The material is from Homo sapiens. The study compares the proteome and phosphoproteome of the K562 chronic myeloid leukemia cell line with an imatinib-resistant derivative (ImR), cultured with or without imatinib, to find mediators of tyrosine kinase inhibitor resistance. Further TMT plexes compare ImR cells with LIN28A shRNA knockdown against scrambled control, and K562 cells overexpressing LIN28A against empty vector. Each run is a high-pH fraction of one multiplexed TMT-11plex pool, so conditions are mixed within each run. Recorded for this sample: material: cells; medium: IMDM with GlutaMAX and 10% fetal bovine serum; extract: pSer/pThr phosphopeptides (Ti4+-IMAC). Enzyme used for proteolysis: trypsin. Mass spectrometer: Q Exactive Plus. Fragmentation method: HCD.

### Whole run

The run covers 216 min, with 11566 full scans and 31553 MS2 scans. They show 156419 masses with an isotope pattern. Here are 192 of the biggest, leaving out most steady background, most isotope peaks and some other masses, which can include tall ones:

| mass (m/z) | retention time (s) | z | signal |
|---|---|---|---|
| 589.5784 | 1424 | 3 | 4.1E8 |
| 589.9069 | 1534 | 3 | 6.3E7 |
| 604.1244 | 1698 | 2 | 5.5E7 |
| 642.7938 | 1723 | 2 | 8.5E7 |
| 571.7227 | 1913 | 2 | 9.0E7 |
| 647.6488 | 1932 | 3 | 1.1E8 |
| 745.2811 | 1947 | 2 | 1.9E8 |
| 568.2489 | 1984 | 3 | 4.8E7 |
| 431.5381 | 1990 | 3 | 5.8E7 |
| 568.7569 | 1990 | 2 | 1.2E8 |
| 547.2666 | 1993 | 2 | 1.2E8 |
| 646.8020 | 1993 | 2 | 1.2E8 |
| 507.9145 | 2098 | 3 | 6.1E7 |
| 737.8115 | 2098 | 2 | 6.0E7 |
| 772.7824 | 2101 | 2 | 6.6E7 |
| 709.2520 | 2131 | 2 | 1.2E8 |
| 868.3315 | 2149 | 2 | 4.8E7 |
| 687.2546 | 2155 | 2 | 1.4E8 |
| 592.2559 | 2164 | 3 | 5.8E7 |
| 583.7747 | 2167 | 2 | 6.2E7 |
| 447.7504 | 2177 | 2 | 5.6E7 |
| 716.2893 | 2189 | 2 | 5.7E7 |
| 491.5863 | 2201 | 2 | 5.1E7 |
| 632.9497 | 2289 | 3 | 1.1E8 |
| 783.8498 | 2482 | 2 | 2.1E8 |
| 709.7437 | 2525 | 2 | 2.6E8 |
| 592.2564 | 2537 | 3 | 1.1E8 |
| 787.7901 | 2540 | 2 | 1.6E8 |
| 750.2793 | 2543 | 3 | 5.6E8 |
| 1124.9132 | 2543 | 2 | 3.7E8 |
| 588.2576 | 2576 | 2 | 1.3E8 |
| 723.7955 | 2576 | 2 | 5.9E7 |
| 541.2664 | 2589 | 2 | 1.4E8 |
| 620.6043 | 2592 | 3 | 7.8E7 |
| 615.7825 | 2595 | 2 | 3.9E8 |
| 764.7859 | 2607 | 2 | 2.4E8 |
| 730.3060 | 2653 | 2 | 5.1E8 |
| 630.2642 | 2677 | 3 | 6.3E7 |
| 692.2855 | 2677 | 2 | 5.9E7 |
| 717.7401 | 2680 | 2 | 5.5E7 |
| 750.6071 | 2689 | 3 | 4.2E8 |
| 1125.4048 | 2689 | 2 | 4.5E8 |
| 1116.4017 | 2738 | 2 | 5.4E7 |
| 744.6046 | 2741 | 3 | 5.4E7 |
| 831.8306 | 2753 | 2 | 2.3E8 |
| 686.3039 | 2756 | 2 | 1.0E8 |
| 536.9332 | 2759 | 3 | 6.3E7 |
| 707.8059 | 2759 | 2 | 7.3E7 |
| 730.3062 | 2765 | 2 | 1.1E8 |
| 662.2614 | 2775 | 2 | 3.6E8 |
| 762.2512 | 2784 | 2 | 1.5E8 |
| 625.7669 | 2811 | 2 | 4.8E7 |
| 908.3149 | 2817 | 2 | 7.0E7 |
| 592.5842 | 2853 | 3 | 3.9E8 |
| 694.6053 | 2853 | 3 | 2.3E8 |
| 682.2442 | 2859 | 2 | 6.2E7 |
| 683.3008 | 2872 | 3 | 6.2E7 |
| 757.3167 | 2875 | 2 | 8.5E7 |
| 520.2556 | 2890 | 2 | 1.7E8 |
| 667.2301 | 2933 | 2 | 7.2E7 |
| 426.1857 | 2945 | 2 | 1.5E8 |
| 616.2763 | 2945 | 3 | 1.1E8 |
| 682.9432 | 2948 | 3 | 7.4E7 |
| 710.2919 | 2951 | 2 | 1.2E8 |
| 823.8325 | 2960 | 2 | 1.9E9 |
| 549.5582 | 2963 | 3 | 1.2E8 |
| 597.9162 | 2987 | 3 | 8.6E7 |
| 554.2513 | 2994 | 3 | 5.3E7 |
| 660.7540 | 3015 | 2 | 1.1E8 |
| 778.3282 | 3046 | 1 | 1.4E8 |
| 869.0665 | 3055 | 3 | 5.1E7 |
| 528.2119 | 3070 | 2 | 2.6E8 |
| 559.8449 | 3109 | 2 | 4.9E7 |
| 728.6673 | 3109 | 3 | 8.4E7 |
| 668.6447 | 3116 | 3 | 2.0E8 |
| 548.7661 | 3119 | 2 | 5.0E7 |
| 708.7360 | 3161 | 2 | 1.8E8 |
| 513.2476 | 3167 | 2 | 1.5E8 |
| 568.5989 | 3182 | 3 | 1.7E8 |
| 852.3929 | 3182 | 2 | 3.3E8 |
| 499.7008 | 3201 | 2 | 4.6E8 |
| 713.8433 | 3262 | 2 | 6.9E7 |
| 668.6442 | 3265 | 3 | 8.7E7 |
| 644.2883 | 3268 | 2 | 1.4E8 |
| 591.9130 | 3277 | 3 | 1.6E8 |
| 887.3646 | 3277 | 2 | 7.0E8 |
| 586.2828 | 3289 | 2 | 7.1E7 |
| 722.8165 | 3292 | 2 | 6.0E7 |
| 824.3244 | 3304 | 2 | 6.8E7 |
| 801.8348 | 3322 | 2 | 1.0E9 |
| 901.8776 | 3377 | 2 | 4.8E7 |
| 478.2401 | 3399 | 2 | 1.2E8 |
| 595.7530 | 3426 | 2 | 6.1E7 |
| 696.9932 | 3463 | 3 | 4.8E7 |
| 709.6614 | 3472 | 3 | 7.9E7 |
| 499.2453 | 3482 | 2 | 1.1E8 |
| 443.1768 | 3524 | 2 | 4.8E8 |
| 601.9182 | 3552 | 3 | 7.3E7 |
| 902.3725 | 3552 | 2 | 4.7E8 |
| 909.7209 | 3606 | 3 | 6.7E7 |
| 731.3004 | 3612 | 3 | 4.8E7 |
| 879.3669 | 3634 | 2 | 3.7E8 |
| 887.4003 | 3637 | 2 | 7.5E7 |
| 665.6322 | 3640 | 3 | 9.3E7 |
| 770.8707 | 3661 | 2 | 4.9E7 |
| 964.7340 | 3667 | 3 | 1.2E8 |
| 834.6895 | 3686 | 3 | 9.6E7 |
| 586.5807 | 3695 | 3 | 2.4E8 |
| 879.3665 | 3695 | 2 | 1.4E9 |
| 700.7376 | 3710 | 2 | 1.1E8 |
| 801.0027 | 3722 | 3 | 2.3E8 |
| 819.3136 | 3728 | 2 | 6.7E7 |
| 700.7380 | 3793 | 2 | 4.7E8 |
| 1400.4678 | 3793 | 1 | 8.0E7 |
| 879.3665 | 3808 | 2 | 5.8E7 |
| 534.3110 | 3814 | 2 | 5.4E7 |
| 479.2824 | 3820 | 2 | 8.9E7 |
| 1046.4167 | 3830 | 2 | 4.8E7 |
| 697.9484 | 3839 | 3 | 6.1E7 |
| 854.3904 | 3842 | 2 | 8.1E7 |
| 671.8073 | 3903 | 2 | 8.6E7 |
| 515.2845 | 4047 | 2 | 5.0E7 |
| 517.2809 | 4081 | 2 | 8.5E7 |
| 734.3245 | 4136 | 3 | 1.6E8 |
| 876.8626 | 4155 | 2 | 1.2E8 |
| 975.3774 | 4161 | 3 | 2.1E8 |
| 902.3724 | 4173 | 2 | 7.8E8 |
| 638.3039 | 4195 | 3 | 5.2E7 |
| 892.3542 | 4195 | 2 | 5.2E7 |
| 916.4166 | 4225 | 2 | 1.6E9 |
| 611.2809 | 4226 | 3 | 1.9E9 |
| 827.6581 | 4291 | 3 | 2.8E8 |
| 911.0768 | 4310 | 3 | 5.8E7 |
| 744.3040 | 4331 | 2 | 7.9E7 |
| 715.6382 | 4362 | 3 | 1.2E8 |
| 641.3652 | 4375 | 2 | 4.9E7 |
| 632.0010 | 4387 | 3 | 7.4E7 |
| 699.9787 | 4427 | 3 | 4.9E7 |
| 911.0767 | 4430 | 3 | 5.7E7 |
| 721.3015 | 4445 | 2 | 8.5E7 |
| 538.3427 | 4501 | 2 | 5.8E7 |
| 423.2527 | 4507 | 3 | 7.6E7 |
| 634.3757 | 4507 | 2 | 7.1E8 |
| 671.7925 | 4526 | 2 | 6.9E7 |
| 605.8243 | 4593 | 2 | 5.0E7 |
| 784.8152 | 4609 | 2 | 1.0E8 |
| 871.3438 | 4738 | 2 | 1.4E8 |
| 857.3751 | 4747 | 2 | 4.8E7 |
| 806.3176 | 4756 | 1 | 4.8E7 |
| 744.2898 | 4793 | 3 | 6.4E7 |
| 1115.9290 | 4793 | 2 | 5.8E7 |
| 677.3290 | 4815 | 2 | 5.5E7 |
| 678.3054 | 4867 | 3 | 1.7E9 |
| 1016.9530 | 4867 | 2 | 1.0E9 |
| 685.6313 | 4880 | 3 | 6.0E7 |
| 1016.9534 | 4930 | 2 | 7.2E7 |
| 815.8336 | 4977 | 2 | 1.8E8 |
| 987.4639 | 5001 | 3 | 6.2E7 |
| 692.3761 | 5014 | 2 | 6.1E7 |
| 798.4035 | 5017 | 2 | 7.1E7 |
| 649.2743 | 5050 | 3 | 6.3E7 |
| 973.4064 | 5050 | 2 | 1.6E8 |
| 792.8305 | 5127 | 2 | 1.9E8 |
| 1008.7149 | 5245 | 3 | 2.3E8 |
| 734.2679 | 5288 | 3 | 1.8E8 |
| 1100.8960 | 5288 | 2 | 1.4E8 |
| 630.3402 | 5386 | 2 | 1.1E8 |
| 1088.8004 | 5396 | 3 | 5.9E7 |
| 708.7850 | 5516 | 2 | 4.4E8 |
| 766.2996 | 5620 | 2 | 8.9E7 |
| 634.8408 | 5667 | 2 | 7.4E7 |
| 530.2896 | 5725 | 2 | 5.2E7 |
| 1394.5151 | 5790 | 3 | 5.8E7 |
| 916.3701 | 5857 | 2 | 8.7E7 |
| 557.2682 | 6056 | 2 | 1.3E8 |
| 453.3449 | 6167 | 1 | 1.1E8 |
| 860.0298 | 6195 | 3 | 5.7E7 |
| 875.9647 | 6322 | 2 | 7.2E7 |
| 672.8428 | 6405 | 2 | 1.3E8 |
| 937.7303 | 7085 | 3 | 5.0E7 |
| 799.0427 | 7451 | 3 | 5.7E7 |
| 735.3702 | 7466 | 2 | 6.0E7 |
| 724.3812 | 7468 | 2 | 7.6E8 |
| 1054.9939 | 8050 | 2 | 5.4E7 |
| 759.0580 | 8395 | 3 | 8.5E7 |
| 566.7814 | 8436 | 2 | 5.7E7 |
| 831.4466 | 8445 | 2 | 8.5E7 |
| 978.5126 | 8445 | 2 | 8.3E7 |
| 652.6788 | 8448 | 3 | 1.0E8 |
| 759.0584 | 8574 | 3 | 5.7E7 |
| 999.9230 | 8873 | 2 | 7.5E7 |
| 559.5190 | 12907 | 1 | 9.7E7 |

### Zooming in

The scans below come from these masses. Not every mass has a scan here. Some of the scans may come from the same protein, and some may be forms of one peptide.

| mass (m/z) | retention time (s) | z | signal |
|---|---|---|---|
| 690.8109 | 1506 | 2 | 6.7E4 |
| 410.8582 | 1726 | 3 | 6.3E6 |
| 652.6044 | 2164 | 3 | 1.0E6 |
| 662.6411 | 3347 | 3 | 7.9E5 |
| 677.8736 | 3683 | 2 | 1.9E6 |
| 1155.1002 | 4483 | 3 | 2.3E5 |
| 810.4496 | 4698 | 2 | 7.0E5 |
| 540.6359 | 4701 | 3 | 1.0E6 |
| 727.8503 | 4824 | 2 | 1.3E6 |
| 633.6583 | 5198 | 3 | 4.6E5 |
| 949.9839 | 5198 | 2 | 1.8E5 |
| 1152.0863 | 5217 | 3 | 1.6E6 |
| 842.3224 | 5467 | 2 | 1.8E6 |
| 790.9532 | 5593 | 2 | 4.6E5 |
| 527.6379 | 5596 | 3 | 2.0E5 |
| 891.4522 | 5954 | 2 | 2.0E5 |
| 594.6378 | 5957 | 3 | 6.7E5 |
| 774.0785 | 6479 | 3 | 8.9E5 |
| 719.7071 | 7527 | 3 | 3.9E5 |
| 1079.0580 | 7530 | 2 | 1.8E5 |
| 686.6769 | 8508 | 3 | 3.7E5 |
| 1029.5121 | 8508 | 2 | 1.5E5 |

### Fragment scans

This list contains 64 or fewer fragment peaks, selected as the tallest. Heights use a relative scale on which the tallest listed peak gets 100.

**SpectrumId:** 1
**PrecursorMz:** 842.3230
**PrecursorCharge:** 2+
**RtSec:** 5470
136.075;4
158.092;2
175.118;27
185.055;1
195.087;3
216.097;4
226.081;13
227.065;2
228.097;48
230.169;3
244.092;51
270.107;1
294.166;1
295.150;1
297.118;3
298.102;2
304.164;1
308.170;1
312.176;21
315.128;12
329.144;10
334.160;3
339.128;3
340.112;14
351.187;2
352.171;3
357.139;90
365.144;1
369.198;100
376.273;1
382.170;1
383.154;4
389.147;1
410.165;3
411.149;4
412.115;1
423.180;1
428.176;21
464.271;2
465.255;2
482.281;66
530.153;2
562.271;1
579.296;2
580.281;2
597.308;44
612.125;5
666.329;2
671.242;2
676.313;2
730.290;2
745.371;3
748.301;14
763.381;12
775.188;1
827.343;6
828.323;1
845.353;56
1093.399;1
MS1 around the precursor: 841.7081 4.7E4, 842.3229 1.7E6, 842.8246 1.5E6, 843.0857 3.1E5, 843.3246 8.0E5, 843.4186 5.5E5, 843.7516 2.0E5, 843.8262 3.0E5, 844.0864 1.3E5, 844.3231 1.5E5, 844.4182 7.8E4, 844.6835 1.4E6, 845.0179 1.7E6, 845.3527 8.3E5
Assignment: unidentified

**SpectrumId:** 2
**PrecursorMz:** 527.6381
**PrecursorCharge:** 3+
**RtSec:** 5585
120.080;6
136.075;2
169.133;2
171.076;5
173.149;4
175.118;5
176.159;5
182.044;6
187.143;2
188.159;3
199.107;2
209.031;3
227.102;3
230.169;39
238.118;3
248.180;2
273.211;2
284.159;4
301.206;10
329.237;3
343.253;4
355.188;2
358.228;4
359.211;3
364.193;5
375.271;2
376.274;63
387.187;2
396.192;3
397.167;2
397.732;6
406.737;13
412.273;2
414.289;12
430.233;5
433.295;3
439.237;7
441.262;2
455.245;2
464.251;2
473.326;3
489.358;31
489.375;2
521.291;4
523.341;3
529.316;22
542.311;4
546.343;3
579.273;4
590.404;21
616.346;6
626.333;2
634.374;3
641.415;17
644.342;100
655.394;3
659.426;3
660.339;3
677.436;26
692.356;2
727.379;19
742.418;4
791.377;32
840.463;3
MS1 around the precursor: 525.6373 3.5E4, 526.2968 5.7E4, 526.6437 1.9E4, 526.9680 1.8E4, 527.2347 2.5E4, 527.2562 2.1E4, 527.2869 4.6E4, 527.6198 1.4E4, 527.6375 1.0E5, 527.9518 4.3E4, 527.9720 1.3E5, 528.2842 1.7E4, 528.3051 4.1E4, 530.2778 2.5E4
Assignment: (tmt)-ALDDM(ox)ISTLK(tmt)
ID confidence: very strong
Source protein: T-complex protein 1 subunit gamma (CCT3, P49368)
Marked peaks: b4 = 644.342; y1 = 376.274; tag ion = 230.169; b5 = 791.377; y2 = 489.358; y4 = 677.436; b3 = 529.316; y3 = 590.404; b5-CH4SO = 727.379; b2 = 414.289; b1 = 301.206; a4 = 616.346; b6-CH4SO = 840.463; y4-H2O = 659.426; a1 = 273.211; b4-H2O = 626.333

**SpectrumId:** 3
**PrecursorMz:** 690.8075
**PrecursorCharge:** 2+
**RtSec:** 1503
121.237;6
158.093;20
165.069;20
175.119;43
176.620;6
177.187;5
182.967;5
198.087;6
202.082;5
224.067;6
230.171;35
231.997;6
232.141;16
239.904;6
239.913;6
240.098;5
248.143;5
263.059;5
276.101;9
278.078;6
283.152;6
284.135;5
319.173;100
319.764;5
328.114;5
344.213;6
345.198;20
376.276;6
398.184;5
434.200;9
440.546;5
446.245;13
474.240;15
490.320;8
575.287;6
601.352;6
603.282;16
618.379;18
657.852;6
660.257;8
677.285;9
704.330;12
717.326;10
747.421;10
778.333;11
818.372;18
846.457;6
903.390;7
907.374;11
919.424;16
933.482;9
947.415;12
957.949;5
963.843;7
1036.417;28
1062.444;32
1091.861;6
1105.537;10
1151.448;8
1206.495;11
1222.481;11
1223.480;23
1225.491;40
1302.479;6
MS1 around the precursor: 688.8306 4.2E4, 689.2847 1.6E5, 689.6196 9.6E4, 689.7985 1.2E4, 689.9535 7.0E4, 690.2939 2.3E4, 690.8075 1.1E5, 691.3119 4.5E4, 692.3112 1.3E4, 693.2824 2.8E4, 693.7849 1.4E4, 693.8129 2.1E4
Assignment: (tmt)-DEETNEDSGR
ID confidence: very strong
Source protein: Erbin (ERBIN, Q96RT1)
Marked peaks: y3 = 319.173; y1 = 175.119; tag ion = 230.171; b7 = 1062.444; y9 = 1036.417; b1 = 345.198; y1-NH3 = 158.093; b5 = 818.372; y2 = 232.141; b3 = 603.282; a6 = 919.424; b2 = 474.240; a2 = 446.245; b6 = 947.415; b4 = 704.330; y7 = 778.333; b9 = 1206.495; y8 = 907.374; y6 = 677.285; y4 = 434.200; y6-NH3 = 660.257; a3 = 575.287

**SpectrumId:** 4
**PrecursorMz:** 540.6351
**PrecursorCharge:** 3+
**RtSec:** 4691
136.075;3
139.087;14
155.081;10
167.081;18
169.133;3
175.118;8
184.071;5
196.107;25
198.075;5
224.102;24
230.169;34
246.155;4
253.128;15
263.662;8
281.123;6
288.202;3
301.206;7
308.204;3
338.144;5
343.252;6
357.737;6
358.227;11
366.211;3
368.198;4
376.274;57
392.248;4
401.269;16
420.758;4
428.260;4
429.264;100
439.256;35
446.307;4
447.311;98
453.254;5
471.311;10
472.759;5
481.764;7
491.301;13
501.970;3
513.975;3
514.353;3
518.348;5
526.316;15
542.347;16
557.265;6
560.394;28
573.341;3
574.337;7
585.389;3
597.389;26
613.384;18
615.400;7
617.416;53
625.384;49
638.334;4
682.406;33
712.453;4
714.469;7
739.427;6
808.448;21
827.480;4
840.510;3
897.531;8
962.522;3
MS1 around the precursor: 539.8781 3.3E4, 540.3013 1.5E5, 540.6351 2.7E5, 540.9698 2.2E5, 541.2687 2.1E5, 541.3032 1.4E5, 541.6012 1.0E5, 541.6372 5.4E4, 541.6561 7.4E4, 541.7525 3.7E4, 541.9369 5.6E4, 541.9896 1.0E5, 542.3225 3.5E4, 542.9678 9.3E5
Assignment: (tmt)-AGAPVGGS(ph)PGLAK(tmt)
ID confidence: very strong
Source protein: Helicase SRCAP (SRCAP, Q6ZRS2)
Marked peaks: b3 = 429.264; y2 = 447.311; y1 = 376.274; y4 = 617.416; b5 = 625.384; tag ion = 230.169; b6 = 682.406; y3 = 560.394; a5 = 597.389; b8-H3PO4 = 808.448; a3 = 401.269; b4 = 526.316; b2 = 358.227; int PG = 155.081; y8-H3PO4 = 897.531; y5 = 714.469; b1 = 301.206; y5 2+ = 357.737; b7 = 739.427; y7-H3PO4 2+ = 420.758; y6-H3PO4 2+ = 392.248; b10-H3PO4 = 962.522; y7-H3PO4 = 840.510

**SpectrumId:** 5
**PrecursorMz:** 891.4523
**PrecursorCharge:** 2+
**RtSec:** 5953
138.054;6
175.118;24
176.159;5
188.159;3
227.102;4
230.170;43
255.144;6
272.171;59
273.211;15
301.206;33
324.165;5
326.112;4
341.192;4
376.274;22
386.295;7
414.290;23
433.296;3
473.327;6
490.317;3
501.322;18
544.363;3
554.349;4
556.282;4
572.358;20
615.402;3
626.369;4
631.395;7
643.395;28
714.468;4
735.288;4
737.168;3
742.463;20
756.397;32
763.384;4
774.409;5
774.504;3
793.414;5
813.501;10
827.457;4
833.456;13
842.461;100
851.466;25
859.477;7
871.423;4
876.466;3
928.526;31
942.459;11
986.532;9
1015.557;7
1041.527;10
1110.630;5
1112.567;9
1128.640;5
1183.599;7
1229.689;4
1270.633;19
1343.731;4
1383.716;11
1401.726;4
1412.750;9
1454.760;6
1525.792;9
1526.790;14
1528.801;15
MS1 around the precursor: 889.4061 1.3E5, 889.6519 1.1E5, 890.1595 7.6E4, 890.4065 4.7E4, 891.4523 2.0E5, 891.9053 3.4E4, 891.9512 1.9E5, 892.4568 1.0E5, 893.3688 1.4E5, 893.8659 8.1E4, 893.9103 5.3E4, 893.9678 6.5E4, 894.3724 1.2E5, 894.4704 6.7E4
Assignment: (tmt)-ALSAAVADSLTNS(ph)PR
ID confidence: very strong
Source protein: Genetic suppressor element 1 (GSE1, Q14687)
Marked peaks: p-H3PO4 2+ = 842.461; y2 = 272.171; tag ion = 230.170; b1 = 301.206; y7-H3PO4 = 756.397; b8 = 928.526; b5 = 643.395; y1 = 175.118; b2 = 414.290; b4 = 572.358; b6 = 742.463; y13-H3PO4 = 1270.633; b3 = 501.322; a1 = 273.211; y14-H3PO4 = 1383.716; y9-H3PO4 = 942.459; y10-H3PO4 = 1041.527; b7 = 813.501; b13-H3PO4 = 1412.750; y11-H3PO4 = 1112.567; y12-H3PO4 = 1183.599; a2 = 386.295; b9 = 1015.557; y2-NH3 = 255.144; a3 = 473.327; b10-H2O = 1110.630; b10 = 1128.640; y8-H3PO4 = 871.423; b4-H2O = 554.349; a6 = 714.468; y3-H3PO4 = 341.192; y5-H3PO4 = 556.282; b12 = 1343.731; b11 = 1229.689; a4 = 544.363; a5 = 615.402

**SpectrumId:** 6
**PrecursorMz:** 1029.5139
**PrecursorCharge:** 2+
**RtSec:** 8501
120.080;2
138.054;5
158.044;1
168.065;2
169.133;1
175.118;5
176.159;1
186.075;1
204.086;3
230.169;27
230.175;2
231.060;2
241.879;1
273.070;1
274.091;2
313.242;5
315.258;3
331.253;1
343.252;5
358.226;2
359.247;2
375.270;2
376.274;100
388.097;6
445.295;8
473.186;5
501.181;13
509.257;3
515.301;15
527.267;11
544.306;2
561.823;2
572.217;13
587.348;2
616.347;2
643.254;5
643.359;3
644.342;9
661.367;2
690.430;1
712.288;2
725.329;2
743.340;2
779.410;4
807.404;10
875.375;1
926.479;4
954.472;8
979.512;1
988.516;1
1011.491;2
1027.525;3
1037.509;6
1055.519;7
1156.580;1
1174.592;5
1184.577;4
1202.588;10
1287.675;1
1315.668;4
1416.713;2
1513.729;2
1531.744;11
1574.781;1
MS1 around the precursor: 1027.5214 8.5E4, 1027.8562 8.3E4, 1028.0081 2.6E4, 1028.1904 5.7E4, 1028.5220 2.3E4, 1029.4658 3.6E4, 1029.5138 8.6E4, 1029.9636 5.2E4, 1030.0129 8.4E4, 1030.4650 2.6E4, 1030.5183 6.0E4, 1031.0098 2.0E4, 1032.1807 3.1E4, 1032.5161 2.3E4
Assignment: (tmt)-IGDEYFTFITDC(triox)K(tmt)
ID confidence: strong
Source protein: T-complex protein 1 subunit gamma (CCT3, P49368)
Marked peaks: y1 = 376.274; tag ion = 230.169; b3 = 515.301; b11 = 1531.744; y2 = 527.267; b5 = 807.404; b8 = 1202.588; b4 = 644.342; b6 = 954.472; b7 = 1055.519; b7-H2O = 1037.509; a8 = 1174.592; b1 = 343.252; a5 = 779.410; a6 = 926.479; b9 = 1315.668; b8-H2O = 1184.577; a7 = 1027.525; a1 = 315.258; y2-H2O = 509.257; y4 = 743.340; b11-H2O = 1513.729; a4 = 616.347; y4-H2O = 725.329; b10 = 1416.713; y1-NH3 = 359.247; Imm-F = 120.080; a9 = 1287.675

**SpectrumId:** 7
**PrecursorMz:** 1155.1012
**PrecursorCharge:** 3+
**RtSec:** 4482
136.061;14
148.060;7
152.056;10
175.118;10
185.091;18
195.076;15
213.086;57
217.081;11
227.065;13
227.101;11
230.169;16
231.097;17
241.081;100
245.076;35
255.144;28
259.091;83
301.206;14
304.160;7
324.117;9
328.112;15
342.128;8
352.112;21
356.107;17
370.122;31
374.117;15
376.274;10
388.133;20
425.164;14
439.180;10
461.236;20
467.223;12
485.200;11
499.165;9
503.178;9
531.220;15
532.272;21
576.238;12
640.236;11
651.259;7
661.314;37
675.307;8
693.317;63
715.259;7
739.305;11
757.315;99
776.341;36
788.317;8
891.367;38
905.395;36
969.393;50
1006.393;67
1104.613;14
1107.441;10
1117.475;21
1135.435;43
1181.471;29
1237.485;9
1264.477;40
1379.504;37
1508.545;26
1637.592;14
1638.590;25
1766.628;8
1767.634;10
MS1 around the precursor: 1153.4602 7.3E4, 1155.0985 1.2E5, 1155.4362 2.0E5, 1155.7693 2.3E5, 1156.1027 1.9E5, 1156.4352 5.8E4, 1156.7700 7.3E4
Assignment: (tmt)-AC(cam)AEDDDEEDEEEEEEEPDPDPEM(ox)EHV
ID confidence: very strong
Source protein: Methyl-CpG-binding domain protein 3 (MBD3, O95983)
Marked peaks: int EE-H2O = 241.081; y6 = 757.315; int EE = 259.091; b7 = 1006.393; y6-CH4SO = 693.317; int PD = 213.086; y8 = 969.393; b8 = 1135.435; b9 = 1264.477; b6 = 891.367; b10 = 1379.504; b4 = 661.314; b5 = 776.341; y8-CH4SO = 905.395; int ED = 245.076; int EEE-H2O = 370.122; y10 = 1181.471; y2 = 255.144; b11 = 1508.545; b12 isotope = 1638.590; y10-CH4SO = 1117.475; b3 = 532.272; int EEE = 388.133; b2 = 461.236; int PD-CO = 185.091; int EE-CO = 231.097; int DEE-H2O = 356.107; tag ion = 230.169; y4 = 531.220; int DPD = 328.112; int DEE = 374.117; b1 = 301.206; int PDPD = 425.164; b12 = 1637.592; int ED-H2O = 227.065; y4-CH4SO = 467.223; int PEM(ox)EH = 640.236; y8 2+ = 485.200; int ED-CO = 217.081; y6-H2O = 739.305; int EP = 227.101; a8 = 1107.441; b13 isotope = 1767.634; int EPDP = 439.180; int PEM(ox)E = 503.178; int EPD-H2O = 324.117; b13 = 1766.628; int EPD = 342.128; int PDPDPE = 651.259; int PDPEM(ox)E = 715.259

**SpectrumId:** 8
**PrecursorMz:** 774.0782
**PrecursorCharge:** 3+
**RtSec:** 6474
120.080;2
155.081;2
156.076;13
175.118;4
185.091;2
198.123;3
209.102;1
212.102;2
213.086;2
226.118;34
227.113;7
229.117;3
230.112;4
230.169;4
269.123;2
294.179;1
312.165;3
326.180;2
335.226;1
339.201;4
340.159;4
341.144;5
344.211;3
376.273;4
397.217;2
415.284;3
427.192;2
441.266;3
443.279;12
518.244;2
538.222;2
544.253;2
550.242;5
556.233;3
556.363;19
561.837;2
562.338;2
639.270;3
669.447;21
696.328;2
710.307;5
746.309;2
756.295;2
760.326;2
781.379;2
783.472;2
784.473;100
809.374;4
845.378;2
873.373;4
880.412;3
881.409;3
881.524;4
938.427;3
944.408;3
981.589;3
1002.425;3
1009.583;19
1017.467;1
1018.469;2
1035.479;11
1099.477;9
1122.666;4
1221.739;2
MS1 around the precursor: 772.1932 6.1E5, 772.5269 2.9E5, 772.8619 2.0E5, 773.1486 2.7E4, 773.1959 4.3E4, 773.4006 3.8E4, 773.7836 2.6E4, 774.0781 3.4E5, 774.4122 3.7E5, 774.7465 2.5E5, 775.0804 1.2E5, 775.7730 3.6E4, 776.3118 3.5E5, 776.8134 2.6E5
Assignment: (tmt)-NVLLDPQLVPGGGASEM(ox)AVAH
ID confidence: very strong
Source protein: T-complex protein 1 subunit gamma (CCT3, P49368)
Marked peaks: b5 = 784.473; int PQ = 226.118; b4 = 669.447; b7 = 1009.583; b3 = 556.363; y1 = 156.076; b2 = 443.279; y12-CH4SO = 1035.479; y12 = 1099.477; y2 = 227.113; int DPQ = 341.144; y12 2+ = 550.242; tag ion = 230.169; int PGGGA = 340.159; b6 = 881.524; int PQL = 339.201; b8 = 1122.666; b1 = 344.211; y11 = 1002.425; int LD = 229.117; a7 = 981.589; int PQ-CO = 198.123; y10-CH4SO = 881.409; a2 = 415.284; int VLLD = 441.266; y11-CH4SO = 938.427; int PGG = 212.102; int PG = 155.081; int DP-CO = 185.091; y4 = 397.217; y12-CH4SO 2+ = 518.244; y3 = 326.180; y7 = 760.326; int PGGG = 269.123; b9 = 1221.739; int DP = 213.086; y5 = 544.253; int PGGGAS = 427.192; y7-CH4SO = 696.328; y2-H2O = 209.102

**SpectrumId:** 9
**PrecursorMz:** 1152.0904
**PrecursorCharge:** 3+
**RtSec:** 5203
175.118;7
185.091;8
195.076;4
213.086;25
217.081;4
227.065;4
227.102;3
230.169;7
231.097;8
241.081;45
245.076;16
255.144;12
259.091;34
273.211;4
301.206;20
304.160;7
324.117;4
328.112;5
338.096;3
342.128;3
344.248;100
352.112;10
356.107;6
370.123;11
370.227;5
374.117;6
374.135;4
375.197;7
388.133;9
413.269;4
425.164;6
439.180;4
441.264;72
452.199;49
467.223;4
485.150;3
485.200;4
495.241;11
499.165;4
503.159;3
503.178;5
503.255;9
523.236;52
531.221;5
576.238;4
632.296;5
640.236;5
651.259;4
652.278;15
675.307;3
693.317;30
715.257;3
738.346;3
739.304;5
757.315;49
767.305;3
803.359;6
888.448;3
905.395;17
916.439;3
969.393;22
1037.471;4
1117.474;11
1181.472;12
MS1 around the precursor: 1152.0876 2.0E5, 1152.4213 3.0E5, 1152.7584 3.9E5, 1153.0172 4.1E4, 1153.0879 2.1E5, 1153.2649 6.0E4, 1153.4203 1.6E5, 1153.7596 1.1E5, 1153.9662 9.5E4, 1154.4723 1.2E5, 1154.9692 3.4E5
Assignment: (tmt)-AC(triox)AEDDDEEDEEEEEEEPDPDPEM(ox)EHV
ID confidence: weak
Source protein: Methyl-CpG-binding domain protein 3 (MBD3, O95983), if the peptide is right
Marked peaks: b3 = 523.236; y6 = 757.315; b2 = 452.199; y6-CH4SO = 693.317; y8 = 969.393; b1 = 301.206; y8-CH4SO = 905.395; b4 = 652.278; y10 = 1181.472; y2 = 255.144; int EEE-H2O = 370.123; y10-CH4SO = 1117.474; a3 = 495.241; int EEE = 388.133; tag ion = 230.169; int DEE = 374.117; int DEE-H2O = 356.107; int PDPD = 425.164; y6-H2O = 739.304; int PEM(ox)EH = 640.236; y4 = 531.221; int PEM(ox)E = 503.178; int DPD = 328.112; y8 2+ = 485.200; int EPD-H2O = 324.117; a1 = 273.211; int EPDP = 439.180; y4-CH4SO = 467.223; int PEM(ox) = 374.135; int PDPDPE = 651.259; int EPD = 342.128; int EEDE = 503.159; int PDPEM(ox)E = 715.257; b5 = 767.305

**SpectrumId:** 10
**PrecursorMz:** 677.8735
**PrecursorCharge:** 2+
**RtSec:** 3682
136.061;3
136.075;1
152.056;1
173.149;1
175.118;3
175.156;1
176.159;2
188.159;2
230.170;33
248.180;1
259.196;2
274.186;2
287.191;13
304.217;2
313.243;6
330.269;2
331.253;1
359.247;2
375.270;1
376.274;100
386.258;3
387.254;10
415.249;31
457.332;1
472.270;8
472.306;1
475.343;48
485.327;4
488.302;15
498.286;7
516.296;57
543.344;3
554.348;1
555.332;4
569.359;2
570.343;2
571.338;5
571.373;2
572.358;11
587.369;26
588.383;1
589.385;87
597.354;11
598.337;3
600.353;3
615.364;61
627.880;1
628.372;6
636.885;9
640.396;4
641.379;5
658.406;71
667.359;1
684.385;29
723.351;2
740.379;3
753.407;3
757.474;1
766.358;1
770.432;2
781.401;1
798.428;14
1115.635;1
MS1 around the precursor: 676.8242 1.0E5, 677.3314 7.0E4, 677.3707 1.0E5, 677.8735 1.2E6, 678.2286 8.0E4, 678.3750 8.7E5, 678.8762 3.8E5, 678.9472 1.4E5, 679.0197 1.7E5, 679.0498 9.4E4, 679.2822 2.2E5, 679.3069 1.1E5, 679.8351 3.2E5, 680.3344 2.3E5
Assignment: (tmt)-GQTVC(triox)NVK(tmt)
ID confidence: strong
Source protein: Nuclear pore complex protein Nup205 (NUP205, Q92621)
Marked peaks: y1 = 376.274; y3 = 589.385; b4 = 615.364; b3 = 516.296; y2 = 475.343; tag ion = 230.170; b2 = 415.249; a4 = 587.369; a3 = 488.302; b1 = 287.191; y3-NH3 = 572.358; b4-H2O = 597.354; a2 = 387.254; b3-H2O = 498.286; b4-NH3 = 598.337; y4 = 740.379; a1 = 259.196; y4-NH3 = 723.351; y1-NH3 = 359.247; y3-H2O = 571.373; y2-H2O = 457.332; b5 = 766.358

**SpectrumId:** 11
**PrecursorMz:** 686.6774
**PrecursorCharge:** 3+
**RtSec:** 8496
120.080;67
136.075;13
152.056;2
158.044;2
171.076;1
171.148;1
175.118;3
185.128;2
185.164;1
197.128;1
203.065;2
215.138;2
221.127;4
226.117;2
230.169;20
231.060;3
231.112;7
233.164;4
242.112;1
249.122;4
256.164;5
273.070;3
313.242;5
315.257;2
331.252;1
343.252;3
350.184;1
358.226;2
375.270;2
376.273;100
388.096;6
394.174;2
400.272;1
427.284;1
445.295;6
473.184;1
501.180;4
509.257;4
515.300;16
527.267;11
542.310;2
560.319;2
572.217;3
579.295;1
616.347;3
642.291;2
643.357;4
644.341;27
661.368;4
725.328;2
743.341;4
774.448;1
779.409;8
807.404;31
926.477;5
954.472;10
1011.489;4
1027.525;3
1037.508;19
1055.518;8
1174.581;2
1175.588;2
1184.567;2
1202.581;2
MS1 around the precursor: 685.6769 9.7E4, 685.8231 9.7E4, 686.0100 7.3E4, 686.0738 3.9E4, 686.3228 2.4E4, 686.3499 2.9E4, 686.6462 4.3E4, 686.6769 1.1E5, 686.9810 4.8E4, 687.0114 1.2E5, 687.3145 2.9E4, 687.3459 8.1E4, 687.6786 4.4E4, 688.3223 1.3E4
The same neutral mass as scan 6, at another charge and at about the same time. The peaks in common include that scan's b4, b5, b6, b7, b8, y1, y2 and y4.
Assignment: (tmt)-IGDEYFTFITDC(triox)K(tmt)
ID confidence: strong
Source protein: T-complex protein 1 subunit gamma (CCT3, P49368)
Marked peaks: y1 = 376.273; Imm-F = 120.080; b5 = 807.404; b4 = 644.341; tag ion = 230.169; b7-H2O = 1037.508; b3 = 515.300; Imm-Y = 136.075; y2 = 527.267; b6 = 954.472; b7 = 1055.518; a5 = 779.409; int FT-H2O = 231.112; a6 = 926.477; y4 = 743.341; int FT-CO = 221.127; int FT = 249.122; y2-H2O = 509.257; b1 = 343.252; a7 = 1027.525; a4 = 616.347; int IT = 215.138; y4-H2O = 725.328; y3 = 642.291; b8-H2O = 1184.567; a1 = 315.257; b8 = 1202.581; b2 = 400.272; int IT-H2O = 197.128

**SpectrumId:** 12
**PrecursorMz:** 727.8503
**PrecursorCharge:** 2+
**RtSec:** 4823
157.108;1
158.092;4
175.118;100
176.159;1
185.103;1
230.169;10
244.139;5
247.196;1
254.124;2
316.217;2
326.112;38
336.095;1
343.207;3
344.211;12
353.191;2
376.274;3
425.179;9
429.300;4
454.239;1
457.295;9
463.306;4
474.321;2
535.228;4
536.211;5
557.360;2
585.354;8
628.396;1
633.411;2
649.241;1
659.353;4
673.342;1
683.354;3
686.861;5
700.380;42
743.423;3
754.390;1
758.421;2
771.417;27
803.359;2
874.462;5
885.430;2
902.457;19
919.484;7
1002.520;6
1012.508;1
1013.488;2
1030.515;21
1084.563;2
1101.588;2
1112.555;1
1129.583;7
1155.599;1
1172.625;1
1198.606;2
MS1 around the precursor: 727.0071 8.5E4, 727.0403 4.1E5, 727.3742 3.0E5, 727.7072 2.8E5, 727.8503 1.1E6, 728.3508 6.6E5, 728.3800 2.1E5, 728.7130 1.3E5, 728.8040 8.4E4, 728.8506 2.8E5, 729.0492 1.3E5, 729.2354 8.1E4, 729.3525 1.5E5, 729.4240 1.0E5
Assignment: (tmt)-NLQDAMQVC(triox)R
ID confidence: strong
Source protein: T-complex protein 1 subunit gamma (CCT3, P49368)
Marked peaks: y1 = 175.118; b4 = 700.380; y2 = 326.112; b5 = 771.417; b7 = 1030.515; b6 = 902.457; b1 = 344.211; tag ion = 230.169; b2 = 457.295; y3 = 425.179; b3 = 585.354; b8 = 1129.583; a7 = 1002.520; a6 = 874.462; y4-NH3 = 536.211; y4-H2O = 535.228; a2 = 429.300; y1-NH3 = 158.092; a5 = 743.423; b4-NH3 = 683.354; b7-NH3 = 1013.488; a8 = 1101.588; a3 = 557.360; a1 = 316.217; b6-NH3 = 885.430; b5-NH3 = 754.390; b8-NH3 = 1112.555; y1-H2O = 157.108; b7-H2O = 1012.508

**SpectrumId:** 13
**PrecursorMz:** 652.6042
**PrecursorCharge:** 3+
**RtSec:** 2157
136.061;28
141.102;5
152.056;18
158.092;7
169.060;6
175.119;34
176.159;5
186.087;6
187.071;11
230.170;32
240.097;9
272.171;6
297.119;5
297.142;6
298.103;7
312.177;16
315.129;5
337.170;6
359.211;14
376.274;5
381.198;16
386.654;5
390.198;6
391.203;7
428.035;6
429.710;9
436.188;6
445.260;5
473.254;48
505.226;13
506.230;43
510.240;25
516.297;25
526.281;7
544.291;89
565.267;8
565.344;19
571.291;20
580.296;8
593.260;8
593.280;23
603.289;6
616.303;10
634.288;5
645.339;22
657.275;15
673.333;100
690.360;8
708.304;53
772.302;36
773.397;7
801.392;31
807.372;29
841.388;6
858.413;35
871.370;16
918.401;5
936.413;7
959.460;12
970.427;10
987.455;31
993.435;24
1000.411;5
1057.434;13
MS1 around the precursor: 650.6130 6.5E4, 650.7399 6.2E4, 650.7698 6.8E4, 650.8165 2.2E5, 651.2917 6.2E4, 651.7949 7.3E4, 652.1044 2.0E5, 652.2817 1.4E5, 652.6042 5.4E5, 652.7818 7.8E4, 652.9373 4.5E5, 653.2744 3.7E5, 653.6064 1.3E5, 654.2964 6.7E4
Assignment: (tmt)-ENAEQGEVDM(ox)ES(ph)HR
ID confidence: very strong
Source protein: CD99 antigen (CD99, P14209)
Marked peaks: b4 = 673.333; b3 = 544.291; b2 = 473.254; y6-H3PO4 = 772.302; b6 = 858.413; y1 = 175.119; tag ion = 230.170; b7 = 987.455; b5 = 801.392; y4-H3PO4 = 510.240; a3 = 516.297; a4 = 645.339; y3-H3PO4 = 381.198; y7-H3PO4 = 871.370; y2 = 312.177; y5-H3PO4 = 657.275; b1 = 359.211; y9-H3PO4 = 1057.434; a7 = 959.460; int GE = 187.071; b7-NH3 = 970.427; b3-H2O = 526.281; y1-NH3 = 158.092; a5 = 773.397; y7-H3PO4 2+ = 436.188; int GE-H2O = 169.060; b6-NH3 = 841.388; int NA = 186.087; int NAE = 315.129; int NAE-H2O = 297.119; y6-H3PO4 2+ = 386.654; a2 = 445.260; y8-H3PO4 = 1000.411

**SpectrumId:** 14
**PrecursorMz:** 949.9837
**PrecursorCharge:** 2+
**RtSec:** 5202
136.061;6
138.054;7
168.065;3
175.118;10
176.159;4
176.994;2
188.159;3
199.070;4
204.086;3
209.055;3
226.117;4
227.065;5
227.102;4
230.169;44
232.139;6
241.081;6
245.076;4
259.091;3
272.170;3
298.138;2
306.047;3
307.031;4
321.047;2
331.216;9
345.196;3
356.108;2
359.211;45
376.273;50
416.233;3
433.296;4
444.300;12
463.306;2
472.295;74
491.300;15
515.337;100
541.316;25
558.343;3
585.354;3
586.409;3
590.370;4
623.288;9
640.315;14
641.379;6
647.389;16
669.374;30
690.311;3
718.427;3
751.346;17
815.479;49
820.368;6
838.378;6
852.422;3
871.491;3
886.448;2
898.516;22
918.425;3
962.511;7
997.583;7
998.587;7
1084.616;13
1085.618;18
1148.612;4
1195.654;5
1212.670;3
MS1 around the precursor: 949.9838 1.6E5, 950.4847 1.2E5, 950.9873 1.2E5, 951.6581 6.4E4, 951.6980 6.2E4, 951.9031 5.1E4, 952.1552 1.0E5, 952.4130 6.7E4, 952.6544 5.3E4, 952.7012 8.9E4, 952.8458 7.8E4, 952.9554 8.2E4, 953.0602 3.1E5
Assignment: (tmt)-ELC(triox)QSVM(ox)PAGVDK(tmt)
ID confidence: strong
Source protein: Nuclear pore complex protein Nup205 (NUP205, Q92621)
Marked peaks: b2 = 472.295; y1 = 376.273; y6 = 815.479; b1 = 359.211; tag ion = 230.169; y7-CH4SO = 898.516; y9-CH4SO isotope = 1085.618; b4 = 751.346; y4 = 647.389; y2 = 491.300; y9-CH4SO = 1084.616; a2 = 444.300; a1 = 331.216; b3 = 623.288; y7 = 962.511; y8-CH4SO isotope = 998.587; y8-CH4SO = 997.583; b5-H2O = 820.368; b5 = 838.378; y9 = 1148.612; y3 = 590.370; int PAG = 226.117; y10-CH4SO = 1212.670; y5 = 718.427

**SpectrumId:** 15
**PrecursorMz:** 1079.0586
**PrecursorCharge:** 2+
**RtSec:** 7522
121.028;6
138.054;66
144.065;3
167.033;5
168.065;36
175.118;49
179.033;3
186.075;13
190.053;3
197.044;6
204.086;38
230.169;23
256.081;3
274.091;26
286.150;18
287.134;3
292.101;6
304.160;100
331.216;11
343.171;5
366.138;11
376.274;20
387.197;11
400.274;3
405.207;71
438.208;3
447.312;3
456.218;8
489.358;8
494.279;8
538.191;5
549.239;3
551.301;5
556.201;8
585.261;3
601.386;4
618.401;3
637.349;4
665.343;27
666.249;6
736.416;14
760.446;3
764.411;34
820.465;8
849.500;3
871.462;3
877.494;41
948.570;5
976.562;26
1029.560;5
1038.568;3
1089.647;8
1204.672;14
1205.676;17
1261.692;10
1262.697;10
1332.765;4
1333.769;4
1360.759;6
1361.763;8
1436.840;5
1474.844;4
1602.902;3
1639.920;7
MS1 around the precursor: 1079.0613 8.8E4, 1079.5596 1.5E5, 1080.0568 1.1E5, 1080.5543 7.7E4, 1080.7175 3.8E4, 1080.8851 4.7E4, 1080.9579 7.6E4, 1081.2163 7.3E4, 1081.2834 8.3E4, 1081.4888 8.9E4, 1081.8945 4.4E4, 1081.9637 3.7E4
Assignment: (tmt)-TYGNVLVLDGVIQC(triox)TER
ID confidence: strong
Source protein: Spermidine synthase (SRM, P19623)
Marked peaks: y2 = 304.160; y3 = 405.207; y1 = 175.118; b6 = 877.494; b5 = 764.411; b4 = 665.343; b7 = 976.562; tag ion = 230.169; y2-H2O = 286.150; b9 isotope = 1205.676; a5 = 736.416; b9 = 1204.672; b1 = 331.216; y3-H2O = 387.197; b10 isotope = 1262.697; b10 = 1261.692; b11 isotope = 1361.763; y4 = 556.201; b2 = 494.279; b8 = 1089.647; y5-H2O = 666.249; b11 = 1360.759; y4-H2O = 538.191; b3 = 551.301; a7 = 948.570; a11 isotope = 1333.769; a11 = 1332.765; a4 = 637.349; y2-NH3 = 287.134; a6 = 849.500

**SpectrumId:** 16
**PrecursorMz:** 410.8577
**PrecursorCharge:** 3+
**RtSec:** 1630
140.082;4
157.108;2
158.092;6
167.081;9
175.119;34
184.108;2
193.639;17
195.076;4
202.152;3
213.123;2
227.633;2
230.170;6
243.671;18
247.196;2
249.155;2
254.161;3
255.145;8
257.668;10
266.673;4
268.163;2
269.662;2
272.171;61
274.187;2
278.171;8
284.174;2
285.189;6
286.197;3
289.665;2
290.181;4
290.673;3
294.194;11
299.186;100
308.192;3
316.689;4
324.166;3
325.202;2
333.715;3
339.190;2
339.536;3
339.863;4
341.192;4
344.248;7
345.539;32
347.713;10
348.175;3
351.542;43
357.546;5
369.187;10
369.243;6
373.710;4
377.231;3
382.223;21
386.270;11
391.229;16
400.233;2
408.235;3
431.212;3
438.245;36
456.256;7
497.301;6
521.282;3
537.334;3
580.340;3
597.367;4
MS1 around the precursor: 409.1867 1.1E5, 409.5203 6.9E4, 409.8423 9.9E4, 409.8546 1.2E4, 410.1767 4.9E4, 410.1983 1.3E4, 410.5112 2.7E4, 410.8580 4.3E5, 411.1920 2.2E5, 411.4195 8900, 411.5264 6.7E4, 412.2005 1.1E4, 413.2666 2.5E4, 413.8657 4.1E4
Assignment: (tmt)-RQT(ph)PS(ph)PR
ID confidence: very strong
Source protein: Genetic suppressor element 1 (GSE1, Q14687)
Marked peaks: b3-H3PO4 2+ = 299.186; y2 = 272.171; y4-H3PO4 = 438.245; y1 = 175.119; b1 2+ = 193.639; b1 = 386.270; b4-H3PO4 2+ = 347.713; b2 2+ = 257.668; y2-NH3 = 255.145; b2-NH3 = 497.301; y1-NH3 = 158.092; tag ion = 230.170; y3-H3PO4 = 341.192; b3-H3PO4 = 597.367; b3 2+ = 348.175; y2-H2O = 254.161; b5-H3PO4 2+ = 431.212; b2-NH3 2+ = 249.155; y1-H2O = 157.108

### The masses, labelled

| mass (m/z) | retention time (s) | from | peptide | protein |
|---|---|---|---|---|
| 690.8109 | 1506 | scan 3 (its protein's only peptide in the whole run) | (tmt)-DEETNEDSGR | ERBIN (rests on one peptide) |
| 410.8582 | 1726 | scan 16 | (tmt)-RQT(ph)PS(ph)PR | GSE1 |
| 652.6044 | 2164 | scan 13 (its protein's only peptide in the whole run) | (tmt)-ENAEQGEVDM(ox)ES(ph)HR | CD99 (rests on one peptide) |
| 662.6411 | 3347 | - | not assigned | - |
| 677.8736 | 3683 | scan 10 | (tmt)-GQTVC(triox)NVK(tmt) | NUP205 |
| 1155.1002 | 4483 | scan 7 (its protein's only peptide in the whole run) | (tmt)-AC(cam)AEDDDEEDEEEEEEEPDPDPEM(ox)EHV | MBD3 (rests on one peptide) |
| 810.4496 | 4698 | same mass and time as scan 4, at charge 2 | (tmt)-AGAPVGGS(ph)PGLAK(tmt) | SRCAP |
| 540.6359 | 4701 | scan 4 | (tmt)-AGAPVGGS(ph)PGLAK(tmt) | SRCAP |
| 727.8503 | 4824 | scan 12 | (tmt)-NLQDAMQVC(triox)R | CCT3 |
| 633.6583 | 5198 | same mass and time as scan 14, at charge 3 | (tmt)-ELC(triox)QSVM(ox)PAGVDK(tmt) | NUP205 |
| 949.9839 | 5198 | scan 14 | (tmt)-ELC(triox)QSVM(ox)PAGVDK(tmt) | NUP205 |
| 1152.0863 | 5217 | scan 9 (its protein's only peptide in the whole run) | (tmt)-AC(triox)AEDDDEEDEEEEEEEPDPDPEM(ox)EHV (only a guess) | MBD3, if the peptide is right (rests on one peptide) |
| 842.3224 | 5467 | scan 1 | not assigned | - |
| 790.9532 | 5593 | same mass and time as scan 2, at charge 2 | (tmt)-ALDDM(ox)ISTLK(tmt) | CCT3 |
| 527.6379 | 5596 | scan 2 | (tmt)-ALDDM(ox)ISTLK(tmt) | CCT3 |
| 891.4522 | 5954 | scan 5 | (tmt)-ALSAAVADSLTNS(ph)PR | GSE1 |
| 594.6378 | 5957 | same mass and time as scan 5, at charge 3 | (tmt)-ALSAAVADSLTNS(ph)PR | GSE1 |
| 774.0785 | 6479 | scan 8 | (tmt)-NVLLDPQLVPGGGASEM(ox)AVAH | CCT3 |
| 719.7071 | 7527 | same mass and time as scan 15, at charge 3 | (tmt)-TYGNVLVLDGVIQC(triox)TER | SRM |
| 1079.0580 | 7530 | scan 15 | (tmt)-TYGNVLVLDGVIQC(triox)TER | SRM |
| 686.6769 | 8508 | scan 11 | (tmt)-IGDEYFTFITDC(triox)K(tmt) | CCT3 |
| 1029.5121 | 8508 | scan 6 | (tmt)-IGDEYFTFITDC(triox)K(tmt) | CCT3 |

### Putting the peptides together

- Scans 2, 6, 8, 11 and 12: 4 peptides of T-complex protein 1 subunit gamma (CCT3, P49368). These scans cover residues 129-138, 355-367 and 390-420 of its 545 residues.
- Scans 5 and 16: 2 peptides of Genetic suppressor element 1 (GSE1, Q14687). These scans cover residues 836-842 and 897-911 of its 1217 residues.
- Scans 10 and 14: 2 peptides of Nuclear pore complex protein Nup205 (NUP205, Q92621). These scans cover residues 1223-1230 and 1853-1865 of its 2012 residues.